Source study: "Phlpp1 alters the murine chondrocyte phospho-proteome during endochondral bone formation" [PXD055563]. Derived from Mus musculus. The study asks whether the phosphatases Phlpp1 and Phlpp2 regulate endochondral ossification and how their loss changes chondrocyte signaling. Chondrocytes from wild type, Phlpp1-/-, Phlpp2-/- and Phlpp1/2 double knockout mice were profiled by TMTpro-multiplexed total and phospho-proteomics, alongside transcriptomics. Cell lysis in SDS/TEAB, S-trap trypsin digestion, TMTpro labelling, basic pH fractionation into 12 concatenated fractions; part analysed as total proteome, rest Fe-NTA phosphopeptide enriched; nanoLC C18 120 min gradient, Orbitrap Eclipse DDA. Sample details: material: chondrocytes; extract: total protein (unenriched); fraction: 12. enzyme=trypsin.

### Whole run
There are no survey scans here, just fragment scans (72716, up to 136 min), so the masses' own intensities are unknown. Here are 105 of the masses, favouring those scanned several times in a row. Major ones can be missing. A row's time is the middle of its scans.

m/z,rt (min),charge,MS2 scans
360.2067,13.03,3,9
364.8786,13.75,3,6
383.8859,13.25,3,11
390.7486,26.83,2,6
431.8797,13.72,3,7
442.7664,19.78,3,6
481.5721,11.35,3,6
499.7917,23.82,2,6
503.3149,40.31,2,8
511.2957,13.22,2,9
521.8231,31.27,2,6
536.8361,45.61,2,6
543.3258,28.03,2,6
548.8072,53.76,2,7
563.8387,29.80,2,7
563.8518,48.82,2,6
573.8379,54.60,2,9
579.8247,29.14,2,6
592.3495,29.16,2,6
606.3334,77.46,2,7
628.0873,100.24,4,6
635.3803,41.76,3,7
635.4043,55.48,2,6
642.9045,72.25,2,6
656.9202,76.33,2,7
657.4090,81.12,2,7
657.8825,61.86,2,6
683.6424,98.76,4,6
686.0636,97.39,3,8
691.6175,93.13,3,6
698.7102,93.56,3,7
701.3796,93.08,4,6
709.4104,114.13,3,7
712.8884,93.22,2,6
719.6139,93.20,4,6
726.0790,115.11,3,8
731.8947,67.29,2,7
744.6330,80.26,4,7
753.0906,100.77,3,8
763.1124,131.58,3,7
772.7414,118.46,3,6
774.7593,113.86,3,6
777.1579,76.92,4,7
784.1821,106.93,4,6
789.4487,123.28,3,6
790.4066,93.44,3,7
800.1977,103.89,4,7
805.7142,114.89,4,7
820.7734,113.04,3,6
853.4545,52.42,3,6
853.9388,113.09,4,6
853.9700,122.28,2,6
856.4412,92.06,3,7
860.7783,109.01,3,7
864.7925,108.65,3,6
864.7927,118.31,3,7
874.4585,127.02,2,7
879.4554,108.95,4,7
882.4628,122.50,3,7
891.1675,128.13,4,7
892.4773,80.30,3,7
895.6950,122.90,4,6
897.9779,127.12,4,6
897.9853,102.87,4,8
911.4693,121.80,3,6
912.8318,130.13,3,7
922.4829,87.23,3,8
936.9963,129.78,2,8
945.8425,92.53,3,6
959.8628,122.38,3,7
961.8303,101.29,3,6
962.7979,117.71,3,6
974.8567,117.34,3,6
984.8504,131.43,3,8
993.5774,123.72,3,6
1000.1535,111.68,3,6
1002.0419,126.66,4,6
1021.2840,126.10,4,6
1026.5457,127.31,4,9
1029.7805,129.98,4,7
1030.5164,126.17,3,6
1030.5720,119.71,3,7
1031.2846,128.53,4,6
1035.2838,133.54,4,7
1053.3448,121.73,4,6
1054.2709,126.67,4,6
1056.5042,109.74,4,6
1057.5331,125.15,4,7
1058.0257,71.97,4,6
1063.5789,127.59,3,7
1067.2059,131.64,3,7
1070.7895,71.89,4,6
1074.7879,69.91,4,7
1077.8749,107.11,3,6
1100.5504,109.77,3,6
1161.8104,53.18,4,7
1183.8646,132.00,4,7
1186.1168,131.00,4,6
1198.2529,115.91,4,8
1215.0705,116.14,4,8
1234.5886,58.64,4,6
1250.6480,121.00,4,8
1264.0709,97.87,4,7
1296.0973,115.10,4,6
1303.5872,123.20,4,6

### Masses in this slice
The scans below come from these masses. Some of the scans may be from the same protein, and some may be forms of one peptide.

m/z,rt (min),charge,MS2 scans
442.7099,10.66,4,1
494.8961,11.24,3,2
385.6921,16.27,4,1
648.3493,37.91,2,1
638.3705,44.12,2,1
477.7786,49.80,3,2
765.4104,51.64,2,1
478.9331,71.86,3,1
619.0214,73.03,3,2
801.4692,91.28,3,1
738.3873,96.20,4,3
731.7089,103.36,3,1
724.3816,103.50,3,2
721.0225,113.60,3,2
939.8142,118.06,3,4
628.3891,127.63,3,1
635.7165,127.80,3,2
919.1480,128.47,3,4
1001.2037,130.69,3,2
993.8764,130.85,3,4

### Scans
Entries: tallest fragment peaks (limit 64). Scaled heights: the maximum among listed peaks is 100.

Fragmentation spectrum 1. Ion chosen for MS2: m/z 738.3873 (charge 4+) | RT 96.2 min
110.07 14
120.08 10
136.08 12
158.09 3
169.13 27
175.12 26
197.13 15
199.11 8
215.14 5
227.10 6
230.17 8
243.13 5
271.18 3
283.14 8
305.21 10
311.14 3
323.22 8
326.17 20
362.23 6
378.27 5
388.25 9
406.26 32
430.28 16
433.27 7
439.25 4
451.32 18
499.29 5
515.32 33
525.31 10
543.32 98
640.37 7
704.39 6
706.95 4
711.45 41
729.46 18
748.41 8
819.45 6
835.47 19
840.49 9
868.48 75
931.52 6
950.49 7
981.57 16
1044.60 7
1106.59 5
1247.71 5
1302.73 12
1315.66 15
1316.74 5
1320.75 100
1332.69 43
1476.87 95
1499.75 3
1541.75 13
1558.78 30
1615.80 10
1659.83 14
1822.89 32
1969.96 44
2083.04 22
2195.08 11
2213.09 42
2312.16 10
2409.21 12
Matches:
- [+304.2071]-THPVEIFYTPEPERDYLEAAIR, very high
From: ATP-dependent RNA helicase DHX15 (Dhx15, O35286)
Ion assignments: 175.12 is y1 +R; 430.28 is y4 +AAI; 835.47 is y7 +YLE; 950.49 is y8 +D; 1106.59 is y9 +R; 1332.69 is y11 +PE; 1558.78 is y13 +PE; 1659.83 is y14 +T; 1822.89 is y15 +Y; 1969.96 is y16 +F; 2083.04 is y17 +I; 406.26 is b1 +[+304.2071]-T; 543.32 is b2 +H; 640.37 is b3 +P; 868.48 is b5 +VE; 981.57 is b6 +I; 158.09 is y1-NH3; 271.18 is y2-NH3; 1315.66 is y11-NH3; 1541.75 is y13-NH3; 2195.08 is y18-NH3; 525.31 is b2-H2O; 378.27 is a1; 515.32 is a2; 840.49 is a5; 169.13 is internal PV-CO; 197.13 is internal PV; 199.11 is internal TP; 215.14 is internal EI-CO; 227.10 is internal PE; 243.13 is internal EI; 283.14 is internal FY-CO; 311.14 is internal FY; 326.17 is internal PVE; 439.25 is internal PVEI; 110.07 is immonium H; 120.08 is immonium F; 136.08 is immonium Y; 305.21 is intact tag

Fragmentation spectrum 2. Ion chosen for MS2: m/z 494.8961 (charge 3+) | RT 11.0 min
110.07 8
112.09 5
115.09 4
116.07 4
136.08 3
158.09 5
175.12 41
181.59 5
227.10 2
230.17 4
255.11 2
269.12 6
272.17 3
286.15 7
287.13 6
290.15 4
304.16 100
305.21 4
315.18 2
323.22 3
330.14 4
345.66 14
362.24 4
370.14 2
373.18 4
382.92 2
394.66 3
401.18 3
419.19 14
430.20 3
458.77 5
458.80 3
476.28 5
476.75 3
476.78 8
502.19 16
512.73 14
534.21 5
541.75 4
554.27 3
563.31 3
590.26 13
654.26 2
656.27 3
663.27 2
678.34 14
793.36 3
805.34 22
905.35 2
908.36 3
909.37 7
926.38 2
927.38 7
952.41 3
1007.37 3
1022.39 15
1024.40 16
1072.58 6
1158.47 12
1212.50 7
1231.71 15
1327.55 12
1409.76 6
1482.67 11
Matches:
- [+304.2071]-GNSDDRDN[+0.9840]ER, very high
From: Paternally-expressed gene 3 protein (Peg3, Q3URU2)
Ion assignments: 175.12 is y1 +R; 304.16 is y2 +E; 419.19 is y3 +N[+0.9840]; 534.21 is y4 +D; 345.66 is y5^2 +R; 805.34 is y6 +D; 362.24 is b1 +[+304.2071]-G; 476.28 is b2 +N; 563.31 is b3 +S; 678.34 is b4 +D; 793.36 is b5 +D; 590.26 is b8^2 +RDN[+0.9840]; 158.09 is y1-NH3; 286.15 is y2-H2O; 287.13 is y2-NH3; 401.18 is y3-H2O; 394.66 is y6-NH3^2; 1482.67 is prec; 502.19 is internal DDRD; 112.09 is immonium R-NH3; 305.21 is intact tag

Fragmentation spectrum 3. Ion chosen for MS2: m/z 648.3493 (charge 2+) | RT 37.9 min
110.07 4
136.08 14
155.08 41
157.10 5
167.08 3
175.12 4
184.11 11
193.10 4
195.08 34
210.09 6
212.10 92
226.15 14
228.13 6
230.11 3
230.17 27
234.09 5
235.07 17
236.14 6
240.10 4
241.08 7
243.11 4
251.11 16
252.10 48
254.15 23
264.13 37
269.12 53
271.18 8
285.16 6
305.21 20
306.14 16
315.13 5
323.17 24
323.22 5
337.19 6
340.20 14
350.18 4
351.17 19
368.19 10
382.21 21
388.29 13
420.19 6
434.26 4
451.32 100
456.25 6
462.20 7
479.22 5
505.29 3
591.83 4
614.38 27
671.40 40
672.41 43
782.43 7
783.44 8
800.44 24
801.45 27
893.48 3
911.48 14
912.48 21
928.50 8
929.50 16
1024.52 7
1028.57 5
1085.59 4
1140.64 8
Matches:
- NPGVQEGYK[+304.2071], very high
From: Bifunctional phosphoribosylaminoimidazole carboxylase/phosphoribosylaminoimidazole succinocarboxamide synthetase (Paics, Q9DCL9)
Ion assignments: 451.32 is y1 +K[+304.2071]; 614.38 is y2 +Y; 671.40 is y3 +G; 800.44 is y4 +E; 928.50 is y5 +Q; 212.10 is b2 +NP; 269.12 is b3 +G; 368.19 is b4 +V; 782.43 is y4-H2O; 911.48 is y5-NH3; 195.08 is b2-NH3; 251.11 is b3-H2O; 252.10 is b3-NH3; 350.18 is b4-H2O; 351.17 is b4-NH3; 479.22 is b5-NH3; 184.11 is a2; 340.20 is a4; 155.08 is internal PG; 157.10 is internal GV; 228.13 is internal VQ; 254.15 is internal PGV; 285.16 is internal GVQ; 315.13 is internal QEG; 382.21 is internal PGVQ; 136.08 is immonium Y; 305.21 is intact tag

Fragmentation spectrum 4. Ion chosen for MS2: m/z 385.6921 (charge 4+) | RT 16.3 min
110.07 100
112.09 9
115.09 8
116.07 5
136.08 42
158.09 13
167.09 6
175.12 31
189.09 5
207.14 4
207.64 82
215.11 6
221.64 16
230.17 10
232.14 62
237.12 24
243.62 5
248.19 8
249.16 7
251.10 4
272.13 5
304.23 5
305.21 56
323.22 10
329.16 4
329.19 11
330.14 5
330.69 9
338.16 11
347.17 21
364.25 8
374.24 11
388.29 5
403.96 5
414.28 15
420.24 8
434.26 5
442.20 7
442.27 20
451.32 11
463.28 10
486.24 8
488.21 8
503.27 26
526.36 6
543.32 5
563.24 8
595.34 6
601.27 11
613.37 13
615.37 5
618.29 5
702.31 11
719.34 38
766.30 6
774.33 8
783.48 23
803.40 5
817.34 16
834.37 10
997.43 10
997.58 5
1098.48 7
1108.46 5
Matches:
- [+304.2071]-HTYDTDRDGR, very high
From: Reticulocalbin-3 (Rcn3, Q8BH97)
Ion assignments: 175.12 is y1 +R; 232.14 is y2 +G; 347.17 is y3 +D; 503.27 is y4 +R; 618.29 is y5 +D; 719.34 is y6 +T; 834.37 is y7 +D; 997.43 is y8 +Y; 1098.48 is y9 +T; 442.27 is b1 +[+304.2071]-H; 221.64 is b1^2; 543.32 is b2 +T; 158.09 is y1-NH3; 215.11 is y2-NH3; 329.16 is y3-H2O; 330.14 is y3-NH3; 486.24 is y4-NH3; 243.62 is y4-NH3^2; 601.27 is y5-NH3; 702.31 is y6-NH3; 817.34 is y7-NH3; 803.40 is b4-H2O; 414.28 is a1; 272.13 is internal DR; 488.21 is internal DTDR; 110.07 is immonium H; 112.09 is immonium R-NH3; 136.08 is immonium Y; 305.21 is intact tag

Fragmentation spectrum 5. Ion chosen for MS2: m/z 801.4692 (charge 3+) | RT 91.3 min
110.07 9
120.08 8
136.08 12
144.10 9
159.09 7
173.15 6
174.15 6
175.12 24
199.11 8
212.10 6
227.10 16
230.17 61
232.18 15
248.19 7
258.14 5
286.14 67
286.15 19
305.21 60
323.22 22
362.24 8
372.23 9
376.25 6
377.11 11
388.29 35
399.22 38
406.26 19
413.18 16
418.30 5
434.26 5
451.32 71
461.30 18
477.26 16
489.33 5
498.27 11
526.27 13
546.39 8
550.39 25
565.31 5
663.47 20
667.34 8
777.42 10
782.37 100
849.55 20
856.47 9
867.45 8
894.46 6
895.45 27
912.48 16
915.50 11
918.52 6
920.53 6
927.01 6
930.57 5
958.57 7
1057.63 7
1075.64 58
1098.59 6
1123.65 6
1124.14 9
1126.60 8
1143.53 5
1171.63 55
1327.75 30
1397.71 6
Matches:
- [+304.2071]-TC[+57.0215]TDIK[+304.2071]PEWLVK[+304.2071], very high
From: ATP-dependent RNA helicase DHX15 (Dhx15, O35286)
Ion assignments: 451.32 is y1 +K[+304.2071]; 550.39 is y2 +V; 663.47 is y3 +L; 849.55 is y4 +W; 1075.64 is y6 +PE; 406.26 is b1 +[+304.2071]-T; 667.34 is b3 +C[+57.0215]T; 782.37 is b4 +D; 895.45 is b5 +I; 1327.75 is b6 +K[+304.2071]; 777.42 is b8^2 +PE; 927.01 is b10^2 +WL; 1057.63 is y6-H2O; 867.45 is a5; 377.11 is internal C[+57.0215]TD; 413.18 is internal PEW; 526.27 is internal PEWL; 159.09 is immonium W; 305.21 is intact tag

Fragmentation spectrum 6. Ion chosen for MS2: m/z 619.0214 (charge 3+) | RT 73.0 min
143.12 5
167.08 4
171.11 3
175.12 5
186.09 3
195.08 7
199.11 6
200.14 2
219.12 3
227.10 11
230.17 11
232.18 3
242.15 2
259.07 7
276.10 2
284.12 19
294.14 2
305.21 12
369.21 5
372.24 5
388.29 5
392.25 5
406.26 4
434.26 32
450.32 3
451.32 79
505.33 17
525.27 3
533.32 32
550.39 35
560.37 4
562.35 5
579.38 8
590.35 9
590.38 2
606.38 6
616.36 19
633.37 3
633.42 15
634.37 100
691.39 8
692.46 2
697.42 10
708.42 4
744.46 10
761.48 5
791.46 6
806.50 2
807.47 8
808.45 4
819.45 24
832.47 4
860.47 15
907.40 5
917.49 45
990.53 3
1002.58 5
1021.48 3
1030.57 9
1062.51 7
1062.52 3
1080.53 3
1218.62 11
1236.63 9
Matches:
- [+304.2071]-EVTPEGLQM[+15.9949]VK[+304.2071], very high
From: Bifunctional phosphoribosylaminoimidazole carboxylase/phosphoribosylaminoimidazole succinocarboxamide synthetase (Paics, Q9DCL9)
Ion assignments: 451.32 is y1 +K[+304.2071]; 550.39 is y2 +V; 697.42 is y3 +M[+15.9949]; 434.26 is b1 +[+304.2071]-E; 533.32 is b2 +V; 634.37 is b3 +T; 860.47 is b5 +PE; 917.49 is b6 +G; 1030.57 is b7 +L; 633.42 is y3-CH4SO; 761.48 is y4-CH4SO; 807.47 is y4-H2O; 808.45 is y4-NH3; 616.36 is b3-H2O; 406.26 is a1; 505.33 is a2; 606.38 is a3; 832.47 is a5; 1002.58 is a7; 143.12 is internal GL-CO; 171.11 is internal GL; 199.11 is internal TP; 227.10 is internal PE; 242.15 is internal LQ; 276.10 is internal QM[+15.9949]; 284.12 is internal PEG; 525.27 is internal PEGLQ; 305.21 is intact tag
Looks chimeric with: [+304.2071]-SLEGQVENLQK[+304.2071] (3+, m/z 618.36): 579.38 is y2; 691.39 is b4; 692.46 is y3; 806.50 is y4; 819.45 is b5

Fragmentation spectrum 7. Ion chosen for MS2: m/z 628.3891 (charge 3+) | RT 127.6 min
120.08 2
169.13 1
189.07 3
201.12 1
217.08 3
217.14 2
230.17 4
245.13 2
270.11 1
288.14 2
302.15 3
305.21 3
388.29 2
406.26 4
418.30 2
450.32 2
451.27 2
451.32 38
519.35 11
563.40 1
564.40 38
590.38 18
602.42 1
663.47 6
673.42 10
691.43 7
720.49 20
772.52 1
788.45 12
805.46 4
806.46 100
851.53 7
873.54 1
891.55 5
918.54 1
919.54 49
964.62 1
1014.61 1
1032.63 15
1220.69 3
Matches:
- [+304.2071]-TLATDILMGVLK[+304.2071], very high
From: ATP-dependent RNA helicase DHX15 (Dhx15, O35286)
Ion assignments: 451.32 is y1 +K[+304.2071]; 564.40 is y2 +L; 663.47 is y3 +V; 720.49 is y4 +G; 851.53 is y5 +M; 964.62 is y6 +L; 406.26 is b1 +[+304.2071]-T; 519.35 is b2 +L; 590.38 is b3 +A; 691.43 is b4 +T; 806.46 is b5 +D; 919.54 is b6 +I; 1032.63 is b7 +L; 1220.69 is b9 +MG; 673.42 is b4-H2O; 788.45 is b5-H2O; 1014.61 is b7-H2O; 891.55 is a6; 189.07 is internal MG; 217.08 is internal TD; 217.14 is internal LM-CO; 245.13 is internal LM; 288.14 is internal MGV; 302.15 is internal LMG; 305.21 is intact tag

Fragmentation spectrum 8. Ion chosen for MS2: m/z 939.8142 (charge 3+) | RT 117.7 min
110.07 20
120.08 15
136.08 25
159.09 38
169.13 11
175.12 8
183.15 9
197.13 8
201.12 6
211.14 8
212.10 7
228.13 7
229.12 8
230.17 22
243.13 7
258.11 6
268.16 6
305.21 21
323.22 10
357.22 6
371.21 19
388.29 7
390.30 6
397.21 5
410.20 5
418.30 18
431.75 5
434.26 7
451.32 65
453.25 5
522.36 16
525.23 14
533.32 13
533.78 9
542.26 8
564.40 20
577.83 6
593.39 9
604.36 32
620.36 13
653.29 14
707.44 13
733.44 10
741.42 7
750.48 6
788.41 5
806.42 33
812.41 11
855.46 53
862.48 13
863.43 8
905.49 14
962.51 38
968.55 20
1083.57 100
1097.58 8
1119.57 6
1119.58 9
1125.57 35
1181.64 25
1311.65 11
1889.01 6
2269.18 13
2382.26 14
Matches:
- [+304.2071]-LDGSEVGYWVLPPSQDQPLVEAN, high
From: Reticulocalbin-3 (Rcn3, Q8BH97)
Ion assignments: 418.30 is b1 +[+304.2071]-L; 533.32 is b2 +D; 806.42 is b5 +GSE; 905.49 is b6 +V; 962.51 is b7 +G; 1125.57 is b8 +Y; 1311.65 is b9 +W; 788.41 is b5-H2O; 390.30 is a1; 1097.58 is a8; 410.20 is internal PPSQ; 525.23 is internal PPSQD; 653.29 is internal PPSQDQ; 136.08 is immonium Y; 159.09 is immonium W; 305.21 is intact tag

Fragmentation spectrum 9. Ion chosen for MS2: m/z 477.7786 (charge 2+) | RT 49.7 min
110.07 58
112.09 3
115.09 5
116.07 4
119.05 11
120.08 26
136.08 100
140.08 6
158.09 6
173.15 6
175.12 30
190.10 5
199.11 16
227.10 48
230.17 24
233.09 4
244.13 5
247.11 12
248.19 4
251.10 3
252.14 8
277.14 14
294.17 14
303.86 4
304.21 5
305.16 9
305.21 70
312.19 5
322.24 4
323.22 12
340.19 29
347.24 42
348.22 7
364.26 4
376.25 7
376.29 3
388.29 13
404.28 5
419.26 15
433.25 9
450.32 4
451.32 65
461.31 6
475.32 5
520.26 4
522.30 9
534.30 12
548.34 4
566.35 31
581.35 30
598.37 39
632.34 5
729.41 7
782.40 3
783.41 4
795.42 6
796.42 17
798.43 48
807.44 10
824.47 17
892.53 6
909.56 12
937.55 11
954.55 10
Matches: not identified

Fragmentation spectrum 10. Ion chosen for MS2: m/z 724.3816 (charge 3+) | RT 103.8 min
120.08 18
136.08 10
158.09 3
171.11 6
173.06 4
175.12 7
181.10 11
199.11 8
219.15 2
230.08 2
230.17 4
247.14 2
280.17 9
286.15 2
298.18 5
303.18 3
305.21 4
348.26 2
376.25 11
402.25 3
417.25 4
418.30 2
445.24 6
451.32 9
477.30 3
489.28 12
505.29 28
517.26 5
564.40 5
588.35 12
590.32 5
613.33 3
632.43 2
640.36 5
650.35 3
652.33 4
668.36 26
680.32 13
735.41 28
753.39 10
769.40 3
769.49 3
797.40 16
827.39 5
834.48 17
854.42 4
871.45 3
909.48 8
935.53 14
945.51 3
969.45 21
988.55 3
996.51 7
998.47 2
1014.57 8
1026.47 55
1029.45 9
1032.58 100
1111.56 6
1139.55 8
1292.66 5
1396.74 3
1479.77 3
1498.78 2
Matches:
- [+304.2071]-AEYEGDGIPTVFVSVAGR, very high
From: Bifunctional phosphoribosylaminoimidazole carboxylase/phosphoribosylaminoimidazole succinocarboxamide synthetase (Paics, Q9DCL9)
Ion assignments: 175.12 is y1 +R; 303.18 is y3 +AG; 402.25 is y4 +V; 489.28 is y5 +S; 588.35 is y6 +V; 735.41 is y7 +F; 834.48 is y8 +V; 935.53 is y9 +T; 1032.58 is y10 +P; 376.25 is b1 +[+304.2071]-A; 505.29 is b2 +E; 668.36 is b3 +Y; 797.40 is b4 +E; 854.42 is b5 +G; 969.45 is b6 +D; 1026.47 is b7 +G; 1139.55 is b8 +I; 158.09 is y1-NH3; 286.15 is y3-NH3; 1014.57 is y10-H2O; 650.35 is b3-H2O; 348.26 is a1; 477.30 is a2; 640.36 is a3; 769.40 is a4; 998.47 is a7; 1111.56 is a8; 171.11 is internal GI; 173.06 is internal GD; 181.10 is internal PT-H2O; 199.11 is internal PT; 219.15 is internal VF-CO; 230.08 is internal GDG; 247.14 is internal VF; 280.17 is internal PTV-H2O; 298.18 is internal PTV; 445.24 is internal PTVF; 120.08 is immonium F; 136.08 is immonium Y; 305.21 is intact tag

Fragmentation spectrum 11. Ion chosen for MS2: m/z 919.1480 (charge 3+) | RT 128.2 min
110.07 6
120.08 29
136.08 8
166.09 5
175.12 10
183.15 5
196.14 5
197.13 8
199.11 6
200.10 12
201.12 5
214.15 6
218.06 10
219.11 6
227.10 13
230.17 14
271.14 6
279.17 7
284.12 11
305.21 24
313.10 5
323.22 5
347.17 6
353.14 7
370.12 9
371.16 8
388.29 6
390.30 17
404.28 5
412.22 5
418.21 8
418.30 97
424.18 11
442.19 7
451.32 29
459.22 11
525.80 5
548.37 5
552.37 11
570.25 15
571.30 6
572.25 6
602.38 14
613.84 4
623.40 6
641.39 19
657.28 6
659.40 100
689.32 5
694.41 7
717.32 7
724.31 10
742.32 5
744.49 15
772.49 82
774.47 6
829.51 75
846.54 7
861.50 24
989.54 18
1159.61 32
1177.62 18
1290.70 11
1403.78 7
Matches:
- [+304.2071]-LPSGIGC[+57.0215]STILSPEGSAQFAAQIF, high
From: Bifunctional phosphoribosylaminoimidazole carboxylase/phosphoribosylaminoimidazole succinocarboxamide synthetase (Paics, Q9DCL9)
Ion assignments: 166.09 is y1 +F; 279.17 is y2 +I; 418.30 is b1 +[+304.2071]-L; 602.38 is b3 +PS; 659.40 is b4 +G; 772.49 is b5 +I; 829.51 is b6 +G; 989.54 is b7 +C[+57.0215]; 1177.62 is b9 +ST; 1290.70 is b10 +I; 1403.78 is b11 +L; 641.39 is b4-H2O; 1159.61 is b9-H2O; 390.30 is a1; 744.49 is a5; 199.11 is internal PE-CO; 200.10 is internal AQ; 201.12 is internal LS; 218.06 is internal GC[+57.0215]; 219.11 is internal FA; 227.10 is internal PE; 271.14 is internal AAQ; 284.12 is internal PEG; 347.17 is internal AQF; 371.16 is internal SPEG; 412.22 is internal PSGIG; 418.21 is internal AQFA; 442.19 is internal PEGSA; 570.25 is internal PEGSAQ; 572.25 is internal PSGIGC[+57.0215]; 120.08 is immonium F; 305.21 is intact tag

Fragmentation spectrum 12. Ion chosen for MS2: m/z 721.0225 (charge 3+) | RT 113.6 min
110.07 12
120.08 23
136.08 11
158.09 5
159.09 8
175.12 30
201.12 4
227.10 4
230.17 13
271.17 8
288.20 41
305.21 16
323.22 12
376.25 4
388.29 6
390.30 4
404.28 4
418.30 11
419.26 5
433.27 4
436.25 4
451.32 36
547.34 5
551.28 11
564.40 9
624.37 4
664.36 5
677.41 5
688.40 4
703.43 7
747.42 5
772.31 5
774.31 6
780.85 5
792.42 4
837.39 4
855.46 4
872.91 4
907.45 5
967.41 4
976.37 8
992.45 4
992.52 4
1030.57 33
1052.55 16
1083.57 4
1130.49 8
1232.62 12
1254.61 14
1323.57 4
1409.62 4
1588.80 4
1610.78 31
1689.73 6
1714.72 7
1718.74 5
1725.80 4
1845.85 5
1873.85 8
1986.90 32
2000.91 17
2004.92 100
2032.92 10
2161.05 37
Matches:
- [+304.2071]-MDLAGDSDGWVSLAELR with a sodium ion in place of a proton (+21.982 Da); the site is not settled, high
From: Reticulocalbin-3 (Rcn3, Q8BH97)
Ion assignments: 175.12 is y1 +R; 288.20 is y2 +L; 688.40 is y6; 1030.57 is y9 +GWV; 1254.61 is y11 +SD[+21.9819]; 1610.78 is y15; 1725.80 is y16 +D; 436.25 is b1 +[+304.2071]-M; 551.28 is b2 +D; 664.36 is b3 +L; 792.42 is b5 +AG; 907.45 is b6 +D; 1873.85 is b15; 158.09 is y1-NH3; 271.17 is y2-NH3; 1409.62 is y13-NH3; 1845.85 is a15; 2161.05 is prec; 159.09 is immonium W; 305.21 is intact tag

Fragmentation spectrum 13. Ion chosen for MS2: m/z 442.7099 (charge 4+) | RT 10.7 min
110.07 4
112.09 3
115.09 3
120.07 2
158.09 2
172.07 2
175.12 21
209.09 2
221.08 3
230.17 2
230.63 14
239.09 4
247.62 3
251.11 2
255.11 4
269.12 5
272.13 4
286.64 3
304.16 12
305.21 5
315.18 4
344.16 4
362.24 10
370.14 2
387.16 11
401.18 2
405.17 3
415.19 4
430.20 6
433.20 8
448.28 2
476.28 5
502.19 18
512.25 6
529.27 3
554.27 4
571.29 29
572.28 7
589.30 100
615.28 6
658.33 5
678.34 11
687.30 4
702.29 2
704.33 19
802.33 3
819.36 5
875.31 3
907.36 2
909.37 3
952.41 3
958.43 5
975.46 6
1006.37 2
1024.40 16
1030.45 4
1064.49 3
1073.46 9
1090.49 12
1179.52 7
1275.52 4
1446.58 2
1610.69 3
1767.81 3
Against scan 2, the neutral mass is about 285.14 Da heavier. The peaks in common include that scan's b1, b2, b4, y1 and y2. Moved by the same mass: scan 2's y3 to 704.33 (y5 here), y4 to 819.36 (y6 here), y6 to 1090.49 (y8 here).
Matches:
- [+304.2071]-GNSDDRDN[+0.9840]ERER, very high
From: Paternally-expressed gene 3 protein (Peg3, Q3URU2)
Ion assignments: 175.12 is y1 +R; 304.16 is y2 +E; 230.63 is y3^2 +R; 589.30 is y4 +E; 704.33 is y5 +N[+0.9840]; 819.36 is y6 +D; 975.46 is y7 +R; 1090.49 is y8 +D; 362.24 is b1 +[+304.2071]-G; 476.28 is b2 +N; 678.34 is b4 +SD; 1064.49 is b7 +DRD; 1179.52 is b8 +N[+0.9840]; 158.09 is y1-NH3; 571.29 is y4-H2O; 572.28 is y4-NH3; 286.64 is y4-NH3^2; 687.30 is y5-NH3; 344.16 is y5-NH3^2; 802.33 is y6-NH3; 401.18 is y6-H2O^2; 958.43 is y7-NH3; 1073.46 is y8-NH3; 1275.52 is y10-NH3; 448.28 is a2; 1767.81 is prec; 272.13 is internal DR; 387.16 is internal DDR; 415.19 is internal ERE; 502.19 is internal DDRD; 112.09 is immonium R-NH3; 305.21 is intact tag

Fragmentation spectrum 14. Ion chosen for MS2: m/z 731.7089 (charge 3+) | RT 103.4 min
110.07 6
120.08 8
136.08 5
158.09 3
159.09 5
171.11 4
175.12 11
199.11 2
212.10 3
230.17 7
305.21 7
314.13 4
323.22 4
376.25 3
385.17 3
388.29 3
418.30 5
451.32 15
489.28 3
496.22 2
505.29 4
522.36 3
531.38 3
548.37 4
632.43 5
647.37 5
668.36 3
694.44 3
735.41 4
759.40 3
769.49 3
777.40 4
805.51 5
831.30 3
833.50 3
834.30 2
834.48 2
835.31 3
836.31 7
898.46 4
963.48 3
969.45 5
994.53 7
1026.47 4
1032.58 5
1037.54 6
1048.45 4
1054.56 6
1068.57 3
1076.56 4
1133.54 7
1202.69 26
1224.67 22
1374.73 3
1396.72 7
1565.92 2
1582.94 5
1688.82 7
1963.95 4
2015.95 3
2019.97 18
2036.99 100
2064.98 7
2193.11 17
Relative to scan 10, the neutral mass is about 21.98 Da heavier. Shared peaks include scan 10's b1, b2, b3, y1, y5, y7, y8 and y10. Shifted by that mass: that scan's b7 to 1048.45.
Matches:
- [+304.2071]-AEYEGDGIPTVFVSVAGR + a sodium ion in place of a proton (+21.982 Da) (site open), high
From: Bifunctional phosphoribosylaminoimidazole carboxylase/phosphoribosylaminoimidazole succinocarboxamide synthetase (Paics, Q9DCL9)
Ion assignments: 175.12 is y1 +R; 489.28 is y5; 735.41 is y7 +FV; 834.48 is y8 +V; 1032.58 is y10 +PT; 1202.69 is y12 +GI; 1396.72 is y14 +GD[+21.9819]; 1688.82 is y16 +YE; 376.25 is b1 +[+304.2071]-A; 505.29 is b2 +E; 668.36 is b3 +Y; 1048.45 is b7; 158.09 is y1-NH3; 2193.11 is prec; 120.08 is immonium F; 136.08 is immonium Y; 305.21 is intact tag

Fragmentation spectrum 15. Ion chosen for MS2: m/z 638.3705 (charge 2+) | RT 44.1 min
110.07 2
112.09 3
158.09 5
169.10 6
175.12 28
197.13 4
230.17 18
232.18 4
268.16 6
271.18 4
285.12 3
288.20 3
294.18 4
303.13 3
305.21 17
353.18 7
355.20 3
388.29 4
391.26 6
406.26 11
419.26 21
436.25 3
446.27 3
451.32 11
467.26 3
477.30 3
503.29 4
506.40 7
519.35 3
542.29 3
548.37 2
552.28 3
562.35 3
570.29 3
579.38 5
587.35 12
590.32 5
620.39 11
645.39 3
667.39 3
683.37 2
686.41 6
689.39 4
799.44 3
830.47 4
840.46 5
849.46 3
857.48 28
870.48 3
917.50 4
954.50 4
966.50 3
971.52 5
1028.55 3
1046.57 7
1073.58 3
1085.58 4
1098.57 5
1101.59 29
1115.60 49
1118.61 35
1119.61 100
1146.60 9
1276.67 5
Matches:
- [+304.2071]-NPAVSGSAIR, very high
From: Paternally-expressed gene 3 protein (Peg3, Q3URU2)
Ion assignments: 175.12 is y1 +R; 288.20 is y2 +I; 446.27 is y4 +SA; 503.29 is y5 +G; 590.32 is y6 +S; 689.39 is y7 +V; 857.48 is y9 +PA; 419.26 is b1 +[+304.2071]-N; 587.35 is b3 +PA; 686.41 is b4 +V; 830.47 is b6 +SG; 917.50 is b7 +S; 158.09 is y1-NH3; 271.18 is y2-NH3; 840.46 is y9-NH3; 391.26 is a1; 268.16 is internal PAV; 303.13 is internal SGSA; 355.20 is internal PAVS; 112.09 is immonium R-NH3; 305.21 is intact tag

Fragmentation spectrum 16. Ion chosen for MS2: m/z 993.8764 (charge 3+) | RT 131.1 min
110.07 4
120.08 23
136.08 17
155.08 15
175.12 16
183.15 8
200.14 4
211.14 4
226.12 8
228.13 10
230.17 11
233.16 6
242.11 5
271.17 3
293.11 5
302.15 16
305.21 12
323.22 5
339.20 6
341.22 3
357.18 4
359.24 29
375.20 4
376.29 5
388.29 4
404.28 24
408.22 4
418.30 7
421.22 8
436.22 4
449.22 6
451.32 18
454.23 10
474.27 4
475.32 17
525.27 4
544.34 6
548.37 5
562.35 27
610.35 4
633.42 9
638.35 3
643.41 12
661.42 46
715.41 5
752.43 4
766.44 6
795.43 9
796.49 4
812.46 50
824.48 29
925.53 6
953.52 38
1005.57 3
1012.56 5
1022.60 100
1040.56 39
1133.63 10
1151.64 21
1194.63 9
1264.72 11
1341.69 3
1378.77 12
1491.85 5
Matches:
- [+304.2071]-VASVYESPGFFLNLEPIPGALDALR, very high
From: 5'(3')-deoxyribonucleotidase, cytosolic type (Nt5c, Q9JM14)
Ion assignments: 175.12 is y1 +R; 359.24 is y3 +AL; 474.27 is y4 +D; 715.41 is y7 +GAL; 812.46 is y8 +P; 1022.60 is y10 +PI; 1151.64 is y11 +E; 1264.72 is y12 +L; 1378.77 is y13 +N; 1491.85 is y14 +L; 404.28 is b1 +[+304.2071]-V; 475.32 is b2 +A; 562.35 is b3 +S; 661.42 is b4 +V; 824.48 is b5 +Y; 953.52 is b6 +E; 1040.56 is b7 +S; 1194.63 is b9 +PG; 1341.69 is b10 +F; 271.17 is y2-NH3; 795.43 is y8-NH3; 1005.57 is y10-NH3; 1133.63 is y11-H2O; 544.34 is b3-H2O; 643.41 is b4-H2O; 376.29 is a1; 633.42 is a4; 796.49 is a5; 925.53 is a6; 1012.56 is a7; 155.08 is internal PG; 183.15 is internal PI-CO; 200.14 is internal LN-CO; 211.14 is internal PI; 226.12 is internal PGA; 228.13 is internal LN; 242.11 is internal SPG; 293.11 is internal YE; 302.15 is internal PGF; 339.20 is internal IPGA; 341.22 is internal LNL; 357.18 is internal NLE; 375.20 is internal FLN; 449.22 is internal PGFF; 454.23 is internal NLEP; 525.27 is internal PGALDA; 120.08 is immonium F; 136.08 is immonium Y; 305.21 is intact tag

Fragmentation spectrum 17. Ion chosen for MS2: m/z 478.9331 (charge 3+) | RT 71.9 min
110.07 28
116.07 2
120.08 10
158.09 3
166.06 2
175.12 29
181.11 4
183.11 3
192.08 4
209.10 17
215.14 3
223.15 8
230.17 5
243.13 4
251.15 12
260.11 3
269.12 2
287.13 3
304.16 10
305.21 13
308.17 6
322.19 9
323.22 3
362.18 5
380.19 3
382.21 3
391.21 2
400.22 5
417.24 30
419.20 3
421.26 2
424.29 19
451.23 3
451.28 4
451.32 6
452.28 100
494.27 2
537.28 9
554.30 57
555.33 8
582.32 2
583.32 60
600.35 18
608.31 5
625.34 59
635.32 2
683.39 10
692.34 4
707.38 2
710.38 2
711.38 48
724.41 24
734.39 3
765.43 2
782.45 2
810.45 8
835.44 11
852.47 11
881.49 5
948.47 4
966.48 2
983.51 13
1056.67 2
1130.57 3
Matches:
- [+304.2071]-FMQVAHLER, very high
From: ATP-dependent RNA helicase DHX15 (Dhx15, O35286)
Ion assignments: 175.12 is y1 +R; 304.16 is y2 +E; 417.24 is y3 +L; 554.30 is y4 +H; 625.34 is y5 +A; 724.41 is y6 +V; 852.47 is y7 +Q; 983.51 is y8 +M; 452.28 is b1 +[+304.2071]-F; 583.32 is b2 +M; 711.38 is b3 +Q; 810.45 is b4 +V; 881.49 is b5 +A; 158.09 is y1-NH3; 287.13 is y2-NH3; 400.22 is y3-NH3; 537.28 is y4-NH3; 608.31 is y5-NH3; 707.38 is y6-NH3; 835.44 is y7-NH3; 966.48 is y8-NH3; 424.29 is a1; 555.33 is a2; 683.39 is a3; 782.45 is a4; 181.11 is internal AH-CO; 209.10 is internal AH; 215.14 is internal LE-CO; 223.15 is internal HL-CO; 243.13 is internal LE; 251.15 is internal HL; 260.11 is internal MQ; 308.17 is internal VAH; 322.19 is internal AHL; 362.18 is internal HLE-H2O; 380.19 is internal HLE; 421.26 is internal VAHL; 451.23 is internal AHLE; 110.07 is immonium H; 120.08 is immonium F; 305.21 is intact tag

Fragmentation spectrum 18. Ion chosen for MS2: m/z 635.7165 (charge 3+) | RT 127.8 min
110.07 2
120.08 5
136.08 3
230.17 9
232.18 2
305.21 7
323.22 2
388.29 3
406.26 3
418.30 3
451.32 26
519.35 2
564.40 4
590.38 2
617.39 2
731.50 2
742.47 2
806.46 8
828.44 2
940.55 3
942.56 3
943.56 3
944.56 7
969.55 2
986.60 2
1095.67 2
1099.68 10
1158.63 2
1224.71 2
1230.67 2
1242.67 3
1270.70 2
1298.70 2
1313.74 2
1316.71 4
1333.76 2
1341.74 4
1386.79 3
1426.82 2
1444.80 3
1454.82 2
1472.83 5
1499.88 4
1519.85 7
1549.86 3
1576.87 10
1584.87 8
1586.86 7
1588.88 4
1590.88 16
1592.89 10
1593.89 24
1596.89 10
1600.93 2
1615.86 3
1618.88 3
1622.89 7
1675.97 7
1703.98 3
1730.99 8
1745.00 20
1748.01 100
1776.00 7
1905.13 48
Matches: unknown

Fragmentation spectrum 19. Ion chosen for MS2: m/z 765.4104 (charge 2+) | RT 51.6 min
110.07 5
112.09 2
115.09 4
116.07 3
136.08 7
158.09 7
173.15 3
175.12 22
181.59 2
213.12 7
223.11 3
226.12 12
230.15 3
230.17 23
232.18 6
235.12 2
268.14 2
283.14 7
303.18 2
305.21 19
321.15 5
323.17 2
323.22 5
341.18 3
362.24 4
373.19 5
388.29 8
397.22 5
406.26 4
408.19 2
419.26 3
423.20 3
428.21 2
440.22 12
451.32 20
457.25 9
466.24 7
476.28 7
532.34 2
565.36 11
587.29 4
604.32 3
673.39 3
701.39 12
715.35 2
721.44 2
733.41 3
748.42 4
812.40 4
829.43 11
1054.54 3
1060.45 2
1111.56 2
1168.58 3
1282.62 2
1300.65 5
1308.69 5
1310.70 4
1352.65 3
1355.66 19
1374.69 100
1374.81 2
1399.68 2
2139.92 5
Matches:
- [+304.2071]-GGGPQPQFPGQR, very high
From: Death-inducer obliterator 1 (Dido1, Q8C9B9)
Ion assignments: 175.12 is y1 +R; 303.18 is y2 +Q; 457.25 is y4 +PG; 604.32 is y5 +F; 829.43 is y7 +PQ; 1054.54 is y9 +PQ; 1111.56 is y10 +G; 1168.58 is y11 +G; 362.24 is b1 +[+304.2071]-G; 419.26 is b2 +G; 476.28 is b3 +G; 701.39 is b5 +PQ; 158.09 is y1-NH3; 440.22 is y4-NH3; 587.29 is y5-NH3; 715.35 is y6-NH3; 812.40 is y7-NH3; 673.39 is a5; 283.14 is internal GPQ; 323.17 is internal PQP; 373.19 is internal PQF; 112.09 is immonium R-NH3; 305.21 is intact tag

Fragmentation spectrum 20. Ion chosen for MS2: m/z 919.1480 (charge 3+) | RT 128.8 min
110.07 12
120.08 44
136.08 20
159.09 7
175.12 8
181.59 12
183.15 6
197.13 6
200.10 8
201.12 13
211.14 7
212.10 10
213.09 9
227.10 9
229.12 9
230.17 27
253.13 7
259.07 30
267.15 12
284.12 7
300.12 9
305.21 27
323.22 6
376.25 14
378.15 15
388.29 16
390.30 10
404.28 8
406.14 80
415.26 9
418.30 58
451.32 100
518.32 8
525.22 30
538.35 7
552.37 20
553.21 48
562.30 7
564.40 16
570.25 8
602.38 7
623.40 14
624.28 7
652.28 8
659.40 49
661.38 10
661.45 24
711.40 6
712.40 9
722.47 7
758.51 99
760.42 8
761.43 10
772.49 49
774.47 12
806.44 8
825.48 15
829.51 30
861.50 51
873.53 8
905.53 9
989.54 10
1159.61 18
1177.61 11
The same precursor as scan 11. Recurring here: that scan's b1, b3, b4, b5, b6, b7 and b9.
Matches:
- [+304.2071]-LPSGIGC[+57.0215]STILSPEGSAQFAAQIF, high
From: Bifunctional phosphoribosylaminoimidazole carboxylase/phosphoribosylaminoimidazole succinocarboxamide synthetase (Paics, Q9DCL9)
Ion assignments: 418.30 is b1 +[+304.2071]-L; 602.38 is b3 +PS; 659.40 is b4 +G; 772.49 is b5 +I; 829.51 is b6 +G; 989.54 is b7 +C[+57.0215]; 1177.61 is b9 +ST; 1159.61 is b9-H2O; 390.30 is a1; 284.12 is internal PEG; 570.25 is internal PEGSAQ; 120.08 is immonium F; 305.21 is intact tag

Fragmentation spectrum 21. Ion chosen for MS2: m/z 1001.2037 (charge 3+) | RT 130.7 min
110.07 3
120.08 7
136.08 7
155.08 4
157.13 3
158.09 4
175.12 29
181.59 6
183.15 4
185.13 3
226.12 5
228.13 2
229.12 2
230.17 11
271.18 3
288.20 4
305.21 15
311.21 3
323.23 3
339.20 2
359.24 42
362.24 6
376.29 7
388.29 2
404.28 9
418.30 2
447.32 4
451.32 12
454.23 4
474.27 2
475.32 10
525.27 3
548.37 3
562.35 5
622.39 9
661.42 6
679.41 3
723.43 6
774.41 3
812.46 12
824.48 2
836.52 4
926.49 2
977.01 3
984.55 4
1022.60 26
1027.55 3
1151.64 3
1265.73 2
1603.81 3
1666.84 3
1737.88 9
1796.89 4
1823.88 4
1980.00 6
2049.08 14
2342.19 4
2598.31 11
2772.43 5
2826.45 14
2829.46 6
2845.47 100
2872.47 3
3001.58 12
Matches: no confident match

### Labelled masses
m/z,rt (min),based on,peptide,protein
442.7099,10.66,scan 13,[+304.2071]-GNSDDRDN[+0.9840]ERER,Peg3
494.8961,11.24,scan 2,[+304.2071]-GNSDDRDN[+0.9840]ER,Peg3
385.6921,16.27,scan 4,[+304.2071]-HTYDTDRDGR,Rcn3
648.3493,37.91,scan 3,NPGVQEGYK[+304.2071],Paics
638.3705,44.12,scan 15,[+304.2071]-NPAVSGSAIR,Peg3
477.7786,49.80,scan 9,unknown,-
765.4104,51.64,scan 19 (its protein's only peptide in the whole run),[+304.2071]-GGGPQPQFPGQR,Dido1 (rests on one peptide)
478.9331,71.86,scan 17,[+304.2071]-FMQVAHLER,Dhx15
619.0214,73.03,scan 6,[+304.2071]-EVTPEGLQM[+15.9949]VK[+304.2071],Paics
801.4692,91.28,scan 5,[+304.2071]-TC[+57.0215]TDIK[+304.2071]PEWLVK[+304.2071],Dhx15
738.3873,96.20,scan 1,[+304.2071]-THPVEIFYTPEPERDYLEAAIR,Dhx15
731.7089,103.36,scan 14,"[+304.2071]-AEYEGDGIPTVFVSVAGR and a sodium ion in place of a proton (+21.982 Da), position not fixed by the fragments",Paics
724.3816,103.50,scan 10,[+304.2071]-AEYEGDGIPTVFVSVAGR,Paics
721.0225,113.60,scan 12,[+304.2071]-MDLAGDSDGWVSLAELR + a sodium ion in place of a proton (+21.982 Da) (site open),Rcn3
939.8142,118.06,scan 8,[+304.2071]-LDGSEVGYWVLPPSQDQPLVEAN,Rcn3
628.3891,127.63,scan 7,[+304.2071]-TLATDILMGVLK[+304.2071],Dhx15
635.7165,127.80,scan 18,unknown,-
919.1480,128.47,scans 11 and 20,[+304.2071]-LPSGIGC[+57.0215]STILSPEGSAQFAAQIF,Paics
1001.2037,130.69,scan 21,unknown,-
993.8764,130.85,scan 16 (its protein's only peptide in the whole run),[+304.2071]-VASVYESPGFFLNLEPIPGALDALR,Nt5c (rests on one peptide)

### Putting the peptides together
- Scans 1, 5, 7 and 17: 4 peptides of ATP-dependent RNA helicase DHX15 (Dhx15, O35286). These scans cover residues 266-277, 316-337, 698-706 and 749-760 of its 795 residues.
- Scans 2, 13 and 15: 3 peptides of Paternally-expressed gene 3 protein (Peg3, Q3URU2). These scans cover residues 461-472 and 1201-1210 of its 1571 residues.
- Scans 3, 6, 10, 11, 14 and 20: 4 peptides of Bifunctional phosphoribosylaminoimidazole carboxylase/phosphoribosylaminoimidazole succinocarboxamide synthetase (Paics, Q9DCL9). These scans cover residues 112-120, 236-246, 314-331 and 368-391 of its 425 residues.
- Scans 4, 8 and 12: 3 peptides of Reticulocalbin-3 (Rcn3, Q8BH97). These scans cover residues 87-103, 123-132 and 261-283 of its 328 residues.